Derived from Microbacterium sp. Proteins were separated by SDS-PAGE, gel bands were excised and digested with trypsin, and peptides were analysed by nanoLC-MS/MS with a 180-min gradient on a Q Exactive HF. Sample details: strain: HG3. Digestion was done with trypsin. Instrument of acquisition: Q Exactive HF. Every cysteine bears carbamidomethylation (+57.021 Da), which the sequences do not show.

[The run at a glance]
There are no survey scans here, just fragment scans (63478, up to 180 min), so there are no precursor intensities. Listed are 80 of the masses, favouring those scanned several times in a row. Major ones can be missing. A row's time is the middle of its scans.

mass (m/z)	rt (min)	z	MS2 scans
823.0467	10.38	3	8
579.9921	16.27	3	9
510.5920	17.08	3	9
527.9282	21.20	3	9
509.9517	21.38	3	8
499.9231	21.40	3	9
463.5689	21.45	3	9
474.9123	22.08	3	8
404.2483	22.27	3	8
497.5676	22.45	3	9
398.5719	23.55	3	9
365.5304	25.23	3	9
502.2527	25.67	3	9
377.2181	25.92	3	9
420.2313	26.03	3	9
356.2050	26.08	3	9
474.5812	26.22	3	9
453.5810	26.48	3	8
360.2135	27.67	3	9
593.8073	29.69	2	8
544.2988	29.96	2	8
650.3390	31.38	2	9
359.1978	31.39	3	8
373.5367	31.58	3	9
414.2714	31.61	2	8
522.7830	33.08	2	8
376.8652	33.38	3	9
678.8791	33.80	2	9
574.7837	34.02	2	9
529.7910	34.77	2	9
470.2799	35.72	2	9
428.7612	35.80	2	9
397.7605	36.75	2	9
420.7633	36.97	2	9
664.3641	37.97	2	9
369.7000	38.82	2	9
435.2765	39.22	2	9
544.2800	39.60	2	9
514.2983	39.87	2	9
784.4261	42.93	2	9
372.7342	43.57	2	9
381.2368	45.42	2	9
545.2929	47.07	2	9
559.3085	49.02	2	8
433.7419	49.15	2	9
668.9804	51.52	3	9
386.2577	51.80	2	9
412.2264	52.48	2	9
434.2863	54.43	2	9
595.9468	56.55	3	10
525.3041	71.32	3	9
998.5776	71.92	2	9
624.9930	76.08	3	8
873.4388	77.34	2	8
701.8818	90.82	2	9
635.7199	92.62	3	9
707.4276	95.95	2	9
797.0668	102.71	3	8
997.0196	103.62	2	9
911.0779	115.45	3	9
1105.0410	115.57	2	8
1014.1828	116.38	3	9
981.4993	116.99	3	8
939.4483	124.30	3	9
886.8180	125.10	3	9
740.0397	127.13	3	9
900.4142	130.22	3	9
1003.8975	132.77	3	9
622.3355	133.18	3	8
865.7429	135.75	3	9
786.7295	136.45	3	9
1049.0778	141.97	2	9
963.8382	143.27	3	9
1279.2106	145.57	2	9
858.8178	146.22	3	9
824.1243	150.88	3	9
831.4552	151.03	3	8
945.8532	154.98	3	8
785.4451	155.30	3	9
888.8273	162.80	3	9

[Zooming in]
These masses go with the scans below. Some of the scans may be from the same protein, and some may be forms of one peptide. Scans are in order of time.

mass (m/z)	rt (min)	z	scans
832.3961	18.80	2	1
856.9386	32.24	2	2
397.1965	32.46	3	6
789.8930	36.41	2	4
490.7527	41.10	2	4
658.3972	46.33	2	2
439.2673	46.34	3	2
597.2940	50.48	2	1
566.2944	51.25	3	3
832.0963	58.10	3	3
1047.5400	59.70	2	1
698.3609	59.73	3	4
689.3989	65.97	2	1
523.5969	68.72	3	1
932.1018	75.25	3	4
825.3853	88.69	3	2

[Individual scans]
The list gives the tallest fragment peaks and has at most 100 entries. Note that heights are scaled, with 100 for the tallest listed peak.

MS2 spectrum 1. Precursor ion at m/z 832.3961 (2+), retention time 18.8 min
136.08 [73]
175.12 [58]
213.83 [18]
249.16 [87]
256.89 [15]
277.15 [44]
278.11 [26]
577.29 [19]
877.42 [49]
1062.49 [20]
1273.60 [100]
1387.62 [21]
Labelled peaks: y1 175.12; y5 577.29; y7 877.42; y9 1062.49; y11 1273.60; y12 1387.62; b2 277.15; a2 249.16; int(YN) 278.11; imm(Y) 136.08
Best candidate: IYNPNGQHYTSVDR, 0.90
Protein: Pyruvate dehydrogenase (Acetyl-transferring), homodimeric type (aceE, A0ACD4BAR4, Microbacterium maritypicum)

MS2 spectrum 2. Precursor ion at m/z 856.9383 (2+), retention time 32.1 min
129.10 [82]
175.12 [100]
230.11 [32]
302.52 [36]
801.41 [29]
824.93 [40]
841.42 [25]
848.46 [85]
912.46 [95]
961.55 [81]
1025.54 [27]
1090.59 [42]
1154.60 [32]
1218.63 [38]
Labelled peaks: y1 175.12; y7 841.42; y8 912.46; y9 1025.54; y10 1154.60; b8 801.41; y8-64 848.46; y9-64 961.55; y10-64 1090.59; precursor-64(2+) 824.93; int(TQ) 230.11
Best candidate: KGSGTQEIATTM(+15.99)AFVR, 0.90
Protein: Pyruvate dehydrogenase (Acetyl-transferring), homodimeric type (aceE, A0ACD4BAR4, Microbacterium maritypicum)

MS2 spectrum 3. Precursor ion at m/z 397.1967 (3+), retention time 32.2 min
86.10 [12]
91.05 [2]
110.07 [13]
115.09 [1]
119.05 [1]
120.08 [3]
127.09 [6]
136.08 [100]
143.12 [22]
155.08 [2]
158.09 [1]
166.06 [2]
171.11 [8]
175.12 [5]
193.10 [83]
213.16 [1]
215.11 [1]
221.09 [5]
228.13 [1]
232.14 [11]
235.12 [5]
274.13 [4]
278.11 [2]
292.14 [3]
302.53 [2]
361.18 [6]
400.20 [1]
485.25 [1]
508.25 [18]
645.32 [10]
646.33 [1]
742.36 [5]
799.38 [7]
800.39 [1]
Labelled peaks: y1 175.12; y2 232.14; y3 361.18; y4 508.25; y5 645.32; y6 742.36; y7 799.38; y7(2+) 400.20; y9(2+) 485.25; b2 221.09; b3 278.11; y1-17 158.09; y2-17 215.11; a2 193.10; int(GP-28) 127.09; int(GL-28) 143.12; int(GP) 155.08; int(GL) 171.11; int(GLG) 228.13; int(PH) 235.12; int(GPH) 292.14; imm(L/I) 86.10; imm(H) 110.07; imm(F) 120.08; imm(Y) 136.08
Best candidate: GYGLGPHFEGR, 0.99
Protein: Pyruvate dehydrogenase (Acetyl-transferring), homodimeric type (aceE, A0ACD4BAR4, Microbacterium maritypicum)

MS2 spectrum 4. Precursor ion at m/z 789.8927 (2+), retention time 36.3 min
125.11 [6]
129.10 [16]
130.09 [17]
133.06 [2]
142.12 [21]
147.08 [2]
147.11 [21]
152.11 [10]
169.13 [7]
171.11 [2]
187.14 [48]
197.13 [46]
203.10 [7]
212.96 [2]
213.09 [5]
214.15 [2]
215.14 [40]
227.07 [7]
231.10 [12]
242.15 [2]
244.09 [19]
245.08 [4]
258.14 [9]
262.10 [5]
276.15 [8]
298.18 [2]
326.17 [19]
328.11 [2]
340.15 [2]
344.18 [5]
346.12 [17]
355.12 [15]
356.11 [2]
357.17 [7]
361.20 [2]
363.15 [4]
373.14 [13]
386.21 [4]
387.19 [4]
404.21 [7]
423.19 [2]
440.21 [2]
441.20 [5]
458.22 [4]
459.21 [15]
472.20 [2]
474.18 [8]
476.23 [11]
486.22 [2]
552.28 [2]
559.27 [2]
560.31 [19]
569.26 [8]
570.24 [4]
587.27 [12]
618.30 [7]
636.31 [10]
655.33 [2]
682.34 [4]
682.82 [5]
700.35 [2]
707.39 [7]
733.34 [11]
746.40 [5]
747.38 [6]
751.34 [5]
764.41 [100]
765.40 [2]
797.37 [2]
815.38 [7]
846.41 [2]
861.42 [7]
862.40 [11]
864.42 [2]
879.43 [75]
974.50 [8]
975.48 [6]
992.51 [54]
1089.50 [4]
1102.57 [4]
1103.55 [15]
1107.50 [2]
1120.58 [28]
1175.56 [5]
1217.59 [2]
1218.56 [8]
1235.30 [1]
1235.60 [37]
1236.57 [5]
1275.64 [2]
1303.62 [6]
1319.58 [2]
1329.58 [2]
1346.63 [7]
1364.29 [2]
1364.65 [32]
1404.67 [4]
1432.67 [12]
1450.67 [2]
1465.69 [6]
Labelled peaks: y1 147.11; y2 276.15; y3 404.21; y4 560.31; y5 707.39; y6 764.41; y7 879.43; y7(2+) 440.21; y8 992.51; y9 1120.58; y10 1235.60; y10(2+) 618.30; y11 1364.65; y11(2+) 682.82; y12 1465.69; y12(2+) 733.34; b2 215.14; b3 344.18; b4 459.21; b5 587.27; b6 700.35; b7 815.38; b10 1175.56; b11 1303.62; b12 1432.67; y1-18 129.10; y1-17 130.09; y2-18 258.14; y3-18 386.21; y3-17 387.19; y6-18 746.40; y6-17 747.38; y7-18 861.42; y7-17 862.40; y8-18 974.50; y8-17 975.48; y9-18 1102.57; y9-17 1103.55; y9-17(2+) 552.28; y10-18 1217.59; y10-17 1218.56; y11-18 1346.63; b2-18 197.13; b3-18 326.17; b4-18 441.20; b5-18 569.26; b5-17 570.24; b6-18 682.34; b7-18 797.37; a2 187.14; a5 559.27; a11 1275.64; a12 1404.67; int(TE-28) 203.10; int(TE-18) 213.09; int(QL-28) 214.15; int(ED-18) 227.07; int(TE) 231.10; int(QL) 242.15; int(DQ) 244.09; int(ED) 245.08; int(TED-18) 328.11; int(TED) 346.12; int(EDQ-18) 355.12; int(DQL) 357.17; int(GFR) 361.20; int(EDQ) 373.14; int(DQLD) 472.20; int(TEDQ) 474.18; int(EDQL) 486.22
Best candidate: LTEDQLDGFRQEK, 0.99
Protein: Pyruvate dehydrogenase (Acetyl-transferring), homodimeric type (aceE, A0ACD4BAR4, Microbacterium maritypicum)

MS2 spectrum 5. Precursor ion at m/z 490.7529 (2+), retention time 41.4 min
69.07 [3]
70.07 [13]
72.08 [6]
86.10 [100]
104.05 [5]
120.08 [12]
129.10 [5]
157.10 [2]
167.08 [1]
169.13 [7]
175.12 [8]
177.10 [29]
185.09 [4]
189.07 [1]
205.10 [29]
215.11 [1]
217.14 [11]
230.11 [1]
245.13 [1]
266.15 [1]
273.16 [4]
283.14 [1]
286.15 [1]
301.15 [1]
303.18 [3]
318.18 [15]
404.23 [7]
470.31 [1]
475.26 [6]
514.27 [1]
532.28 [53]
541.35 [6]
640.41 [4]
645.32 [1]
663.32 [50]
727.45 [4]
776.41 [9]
Labelled peaks: y1 175.12; y3 303.18; y4 404.23; y5 475.26; y6 532.28; y7 663.32; y8 776.41; b2 205.10; b3 318.18; y2-17 215.11; y3-17 286.15; y6-18 514.27; y7-18 645.32; a2 177.10; int(MG) 189.07; int(IM-28) 217.14; int(GAT) 230.11; int(IM) 245.13; int(GATA) 301.15; imm(L/I) 86.10; imm(M) 104.05; imm(F) 120.08
Best candidate: GFIMGATAGR, 0.99
Protein: Pyruvate dehydrogenase (Acetyl-transferring), homodimeric type (aceE, A0ACD4BAR4, Microbacterium maritypicum)

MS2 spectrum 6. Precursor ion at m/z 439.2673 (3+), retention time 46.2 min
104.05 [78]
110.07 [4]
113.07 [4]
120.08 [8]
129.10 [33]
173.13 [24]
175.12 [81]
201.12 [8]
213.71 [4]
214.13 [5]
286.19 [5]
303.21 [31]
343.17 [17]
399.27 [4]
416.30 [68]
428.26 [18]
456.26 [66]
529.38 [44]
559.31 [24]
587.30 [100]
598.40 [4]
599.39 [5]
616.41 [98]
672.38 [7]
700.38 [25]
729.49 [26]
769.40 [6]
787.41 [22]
Labelled peaks: y1 175.12; y2 303.21; y3 416.30; y4 529.38; y5 616.41; y6 729.49; b2 214.13; b3 343.17; b4 456.26; b5 587.30; b6 700.38; b7 787.41; y2-17 286.19; y3-17 399.27; y5-18 598.40; y5-17 599.39; b7-18 769.40; a4 428.26; a5 559.31; a6 672.38; int(LS-28) 173.13; int(LS) 201.12; imm(M) 104.05
Best candidate: GREIMLSLLKR, 0.99
Protein: Pyruvate dehydrogenase (Acetyl-transferring), homodimeric type (aceE, A0ACD4BAR4, Microbacterium maritypicum)

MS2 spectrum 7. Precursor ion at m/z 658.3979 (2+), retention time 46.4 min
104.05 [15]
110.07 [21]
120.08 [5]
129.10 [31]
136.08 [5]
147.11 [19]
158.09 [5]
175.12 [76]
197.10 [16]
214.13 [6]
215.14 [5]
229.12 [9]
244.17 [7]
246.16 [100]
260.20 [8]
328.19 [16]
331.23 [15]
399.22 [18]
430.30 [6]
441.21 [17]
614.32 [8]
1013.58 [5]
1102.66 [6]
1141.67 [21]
Labelled peaks: y1 175.12; y9 1102.66; b2 214.13; b9 1013.58; b10 1141.67; y1-17 158.09; b2-17 197.10; imm(M) 104.05
Best candidate: GREIMLSLLKR, 0.90
Protein: Pyruvate dehydrogenase (Acetyl-transferring), homodimeric type (aceE, A0ACD4BAR4, Microbacterium maritypicum)

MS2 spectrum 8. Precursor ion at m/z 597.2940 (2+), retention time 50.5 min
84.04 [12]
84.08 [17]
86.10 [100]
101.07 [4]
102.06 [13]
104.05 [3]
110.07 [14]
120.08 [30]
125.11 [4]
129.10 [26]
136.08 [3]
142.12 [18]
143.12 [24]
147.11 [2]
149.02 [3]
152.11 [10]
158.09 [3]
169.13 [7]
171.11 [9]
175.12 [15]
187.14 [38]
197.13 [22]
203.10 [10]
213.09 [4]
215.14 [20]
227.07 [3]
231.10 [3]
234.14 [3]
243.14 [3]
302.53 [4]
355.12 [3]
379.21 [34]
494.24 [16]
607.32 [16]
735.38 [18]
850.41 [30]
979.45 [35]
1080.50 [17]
Relative to scan 4, this peptide measures about 385.20 Da lighter. Recurring here: that scan's b2. Shifted by that mass: that scan's y4 to 175.12 (y1 here), y6 to 379.21 (y3 here), y7 to 494.24 (y4 here), y8 to 607.32 (y5 here), y9 to 735.38 (y6 here).
Labelled peaks: y1 175.12; y3 379.21; y4 494.24; y5 607.32; y6 735.38; y7 850.41; y8 979.45; y9 1080.50; b2 215.14; y1-17 158.09; b2-18 197.13; a2 187.14; int(TE-28) 203.10; int(TE-18) 213.09; int(TE) 231.10; imm(E-18) 84.04; imm(L/I) 86.10; imm(Q) 101.07; imm(E) 102.06; imm(F) 120.08
Best candidate: LTEDQLDGFR, 0.99
Protein: Pyruvate dehydrogenase (Acetyl-transferring), homodimeric type (aceE, A0ACD4BAR4, Microbacterium maritypicum)

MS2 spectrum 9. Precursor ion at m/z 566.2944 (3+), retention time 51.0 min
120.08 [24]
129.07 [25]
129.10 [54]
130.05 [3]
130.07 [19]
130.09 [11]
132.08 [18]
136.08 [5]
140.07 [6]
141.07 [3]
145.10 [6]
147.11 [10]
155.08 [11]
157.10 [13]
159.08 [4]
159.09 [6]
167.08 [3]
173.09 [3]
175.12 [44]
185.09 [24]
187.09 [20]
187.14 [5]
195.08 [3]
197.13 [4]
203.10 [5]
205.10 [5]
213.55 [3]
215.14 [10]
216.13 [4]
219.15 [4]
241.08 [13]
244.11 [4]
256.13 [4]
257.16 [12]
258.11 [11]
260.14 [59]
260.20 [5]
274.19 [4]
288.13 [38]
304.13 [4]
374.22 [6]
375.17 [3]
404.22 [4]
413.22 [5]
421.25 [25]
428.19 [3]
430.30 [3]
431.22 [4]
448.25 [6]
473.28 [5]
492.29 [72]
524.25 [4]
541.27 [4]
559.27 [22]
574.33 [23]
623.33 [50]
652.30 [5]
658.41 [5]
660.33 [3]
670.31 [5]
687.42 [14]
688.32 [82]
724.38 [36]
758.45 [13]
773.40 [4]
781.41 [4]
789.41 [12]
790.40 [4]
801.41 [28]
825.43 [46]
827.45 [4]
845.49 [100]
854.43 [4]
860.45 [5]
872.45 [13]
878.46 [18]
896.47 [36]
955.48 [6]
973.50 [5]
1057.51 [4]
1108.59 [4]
Against scan 2, the neutral mass is about 16.00 Da lighter. Recurring here: that scan's b8 and y1. Moved by the same mass: that scan's y7 to 825.43, y8 to 896.47.
Labelled peaks: y1 175.12; y2 274.19; y3 421.25; y4 492.29; y5 623.33; y6 724.38; y7 825.43; y7(2+) 413.22; y8 896.47; b5 431.22; b7 688.32; b8 801.41; b9 872.45; b10 973.50; y2-17 257.16; y3-17 404.22; y8-18 878.46; b3-17 256.13; b6-18 541.27; b7-18 670.31; b9-18 854.43; b10-18 955.48; b11-17 1057.51; int(GT-18) 141.07; int(AT-28) 145.10; int(AT-18) 155.08; int(GT) 159.08; int(AT) 173.09; int(TT-18) 185.09; int(TT) 203.10; int(QE) 258.11; int(TMA) 304.13; imm(F) 120.08
Best candidate: KGSGTQEIATTMAFVR, 0.99
Protein: Pyruvate dehydrogenase (Acetyl-transferring), homodimeric type (aceE, A0ACD4BAR4, Microbacterium maritypicum)

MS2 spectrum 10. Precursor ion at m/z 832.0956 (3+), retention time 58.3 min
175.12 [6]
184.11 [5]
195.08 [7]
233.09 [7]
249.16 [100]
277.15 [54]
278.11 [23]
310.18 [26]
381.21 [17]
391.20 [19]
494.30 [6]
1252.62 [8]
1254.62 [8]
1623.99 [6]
Labelled peaks: y2 310.18; y3 381.21; y4 494.30; b2 277.15; b3 391.20; a2 249.16; int(YN) 278.11
Best candidate: IYNPNGQHYTSVDRELLLAYK, 0.90
Protein: Pyruvate dehydrogenase (Acetyl-transferring), homodimeric type (aceE, A0ACD4BAR4, Microbacterium maritypicum)

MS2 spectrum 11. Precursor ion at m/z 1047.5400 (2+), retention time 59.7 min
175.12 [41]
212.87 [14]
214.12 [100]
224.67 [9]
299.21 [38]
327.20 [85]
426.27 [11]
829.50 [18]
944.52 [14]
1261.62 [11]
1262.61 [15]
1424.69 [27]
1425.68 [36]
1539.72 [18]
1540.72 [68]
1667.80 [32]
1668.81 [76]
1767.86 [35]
Labelled peaks: y1 175.12; y6 829.50; y7 944.52; y10 1261.62; y11 1424.69; y12 1539.72; y13 1667.80; b3 214.12; b4 327.20; b5 426.27; a4 299.21; y12 isotope 1540.72; y13 isotope 1668.81
Best candidate: AAALVKDYSDDDIWNLKR isolated at M+1, 0.99
Protein: Pyruvate dehydrogenase (Acetyl-transferring), homodimeric type (aceE, A0ACD4BAR4, Microbacterium maritypicum)

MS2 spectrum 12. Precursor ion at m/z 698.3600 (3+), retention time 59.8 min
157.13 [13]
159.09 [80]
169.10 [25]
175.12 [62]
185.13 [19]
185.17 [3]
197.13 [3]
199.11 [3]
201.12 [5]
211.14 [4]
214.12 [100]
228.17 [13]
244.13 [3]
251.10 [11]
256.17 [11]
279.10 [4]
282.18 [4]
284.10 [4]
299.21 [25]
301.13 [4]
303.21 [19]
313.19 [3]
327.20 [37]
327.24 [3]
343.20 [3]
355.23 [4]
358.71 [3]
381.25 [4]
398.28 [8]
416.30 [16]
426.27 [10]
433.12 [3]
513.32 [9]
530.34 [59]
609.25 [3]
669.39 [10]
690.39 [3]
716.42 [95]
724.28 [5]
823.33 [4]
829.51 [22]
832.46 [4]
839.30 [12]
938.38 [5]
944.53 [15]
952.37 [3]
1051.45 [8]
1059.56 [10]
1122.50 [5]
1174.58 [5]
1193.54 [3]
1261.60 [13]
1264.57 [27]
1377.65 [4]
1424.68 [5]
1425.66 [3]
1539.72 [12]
Labelled peaks: y1 175.12; y2 303.21; y3 416.30; y4 530.34; y5 716.42; y5(2+) 358.71; y6 829.51; y7 944.53; y8 1059.56; y9 1174.58; y11 1424.68; b3 214.12; b4 327.20; b5 426.27; b7 669.39; b8 832.46; b12 1264.57; b13 1377.65; y4-17 513.32; a4 299.21; a5 398.28; int(AL-28) 157.13; int(AL) 185.13; int(VK) 228.17; int(KD) 244.13; int(YS) 251.10; int(AAL) 256.17; int(DY) 279.10; int(WN) 301.13; int(VKD) 343.20; int(AALV) 355.23; imm(W) 159.09
Best candidate: AAALVKDYSDDDIWNLKR, 0.99
Protein: Pyruvate dehydrogenase (Acetyl-transferring), homodimeric type (aceE, A0ACD4BAR4, Microbacterium maritypicum)

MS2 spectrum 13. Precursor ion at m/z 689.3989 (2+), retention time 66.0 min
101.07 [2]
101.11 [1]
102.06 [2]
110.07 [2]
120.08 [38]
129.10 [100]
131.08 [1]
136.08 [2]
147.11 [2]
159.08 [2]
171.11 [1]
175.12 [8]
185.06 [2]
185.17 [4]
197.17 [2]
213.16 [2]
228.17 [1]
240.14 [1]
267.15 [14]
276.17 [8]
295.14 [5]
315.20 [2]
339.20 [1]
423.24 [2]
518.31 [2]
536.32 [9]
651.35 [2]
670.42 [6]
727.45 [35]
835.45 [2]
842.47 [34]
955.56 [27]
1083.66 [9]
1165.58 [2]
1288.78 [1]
Labelled peaks: y1 175.12; y6 670.42; y7 727.45; y8 842.47; y9 955.56; y10 1083.66; b2 295.14; b3 423.24; b4 536.32; b5 651.35; b4-18 518.31; a2 267.15; int(IV-28) 185.17; int(IV) 213.16; int(FK) 276.17; imm(K) 101.11; imm(F) 120.08
Best candidate: FFKIDGPSIVVR, 0.99
Protein: Pyruvate dehydrogenase (Acetyl-transferring), homodimeric type (aceE, A0ACD4BAR4, Microbacterium maritypicum)

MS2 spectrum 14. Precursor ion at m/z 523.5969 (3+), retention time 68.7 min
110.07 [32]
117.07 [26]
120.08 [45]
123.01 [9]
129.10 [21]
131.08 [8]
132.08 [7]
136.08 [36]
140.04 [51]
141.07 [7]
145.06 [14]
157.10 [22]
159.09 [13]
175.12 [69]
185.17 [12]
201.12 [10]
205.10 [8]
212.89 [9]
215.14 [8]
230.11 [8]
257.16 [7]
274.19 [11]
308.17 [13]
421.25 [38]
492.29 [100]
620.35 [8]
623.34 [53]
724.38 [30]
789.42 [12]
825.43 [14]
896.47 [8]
Against scan 9, the neutral mass is about 128.09 Da lighter. Recurring here: scan 9's y1, y2, y3, y4, y5, y6, y7 and y8.
Labelled peaks: y1 175.12; y2 274.19; y3 421.25; y4 492.29; y5 623.34; y6 724.38; y7 825.43; y8 896.47; b2 145.06; y2-17 257.16; a2 117.07; int(TQ) 230.11; imm(F) 120.08
Best candidate: GSGTQEIATTMAFVR, 0.99
Protein: Pyruvate dehydrogenase (Acetyl-transferring), homodimeric type (aceE, A0ACD4BAR4, Microbacterium maritypicum)

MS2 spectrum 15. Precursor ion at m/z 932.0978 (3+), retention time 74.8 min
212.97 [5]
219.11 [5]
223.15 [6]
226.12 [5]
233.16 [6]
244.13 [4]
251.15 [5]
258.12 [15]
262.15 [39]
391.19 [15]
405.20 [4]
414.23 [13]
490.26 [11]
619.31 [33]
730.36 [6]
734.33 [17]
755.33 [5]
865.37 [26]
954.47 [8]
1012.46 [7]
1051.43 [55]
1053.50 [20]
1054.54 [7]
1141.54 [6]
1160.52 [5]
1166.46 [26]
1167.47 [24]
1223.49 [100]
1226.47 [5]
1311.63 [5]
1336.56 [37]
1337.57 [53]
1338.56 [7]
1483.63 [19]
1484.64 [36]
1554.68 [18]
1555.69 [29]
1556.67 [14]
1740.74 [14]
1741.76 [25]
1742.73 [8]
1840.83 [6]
Labelled peaks: y2 262.15; y3 391.19; y4 490.26; y5 619.31; y6 734.33; y7 865.37; y9 1051.43; y10 1166.46; y11 1223.49; y12 1336.56; y13 1483.63; y14 1554.68; y15 1740.74; b4 414.23; b7 730.36; b9 954.47; int(AF) 219.11; int(KD) 244.13; int(WA) 258.12; y12 isotope 1337.57; y13 isotope 1484.64; y14 isotope 1555.69
Best candidate: GIKDTSQSHVWAFLGDGEMDEVESR isolated at M+1, 0.90

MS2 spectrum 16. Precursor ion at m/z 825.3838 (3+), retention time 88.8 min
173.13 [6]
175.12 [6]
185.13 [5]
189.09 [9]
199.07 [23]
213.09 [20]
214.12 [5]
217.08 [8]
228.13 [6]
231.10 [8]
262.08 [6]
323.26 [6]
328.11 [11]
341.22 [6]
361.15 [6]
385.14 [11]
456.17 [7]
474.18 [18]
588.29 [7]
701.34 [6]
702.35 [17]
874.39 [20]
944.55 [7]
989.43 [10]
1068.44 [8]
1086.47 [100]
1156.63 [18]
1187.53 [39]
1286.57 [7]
Labelled peaks: y5 702.35; y7 874.39; y8 989.43; y9 1086.47; y10 1187.53; y11 1286.57; b2 217.08; b5 474.18; b2-18 199.07; b3-18 328.11; b4-18 385.14; b5-18 456.17; a2 189.09; int(AL) 185.13; int(PD) 213.09; int(NV) 214.12; int(LN) 228.13; int(TE) 231.10; int(M(+15.99)N) 262.08; int(M(+15.99)NV) 361.15
Best candidate: DTEGALLNLM(+15.99)NVTPDGDYQTYK, 0.90
Protein: Pyruvate dehydrogenase (Acetyl-transferring), homodimeric type (aceE, A0ACD4BAR4, Microbacterium maritypicum)

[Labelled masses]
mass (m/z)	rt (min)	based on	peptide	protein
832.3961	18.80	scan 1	IYNPNGQHYTSVDR	aceE
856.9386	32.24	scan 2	KGSGTQEIATTM(+15.99)AFVR	aceE
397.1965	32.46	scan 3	GYGLGPHFEGR	aceE
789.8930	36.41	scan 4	LTEDQLDGFRQEK	aceE
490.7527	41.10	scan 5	GFIMGATAGR	aceE
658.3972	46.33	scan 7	GREIMLSLLKR	aceE
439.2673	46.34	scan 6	GREIMLSLLKR	aceE
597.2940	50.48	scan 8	LTEDQLDGFR	aceE
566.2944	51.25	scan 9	KGSGTQEIATTMAFVR	aceE
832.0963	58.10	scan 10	IYNPNGQHYTSVDRELLLAYK	aceE
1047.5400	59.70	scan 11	AAALVKDYSDDDIWNLKR isolated at M+1	aceE
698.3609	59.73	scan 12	AAALVKDYSDDDIWNLKR	aceE
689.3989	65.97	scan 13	FFKIDGPSIVVR	aceE
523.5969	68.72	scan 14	GSGTQEIATTMAFVR	aceE
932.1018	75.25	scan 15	GIKDTSQSHVWAFLGDGEMDEVESR isolated at M+1	-
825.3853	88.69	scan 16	DTEGALLNLM(+15.99)NVTPDGDYQTYK	aceE

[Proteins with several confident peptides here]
- Scans 1, 2, 3, 4, 5, 6, 7, 8, 9, 10, 11, 12, 13, 14 and 16: 12 peptides of Pyruvate dehydrogenase (Acetyl-transferring), homodimeric type (aceE, A0ACD4BAR4, Microbacterium maritypicum). These scans cover residues 40-50, 164-176, 314-335, 353-370, 402-412, 498-513, 550-570, 634-643 and 857-868 of its 908 residues.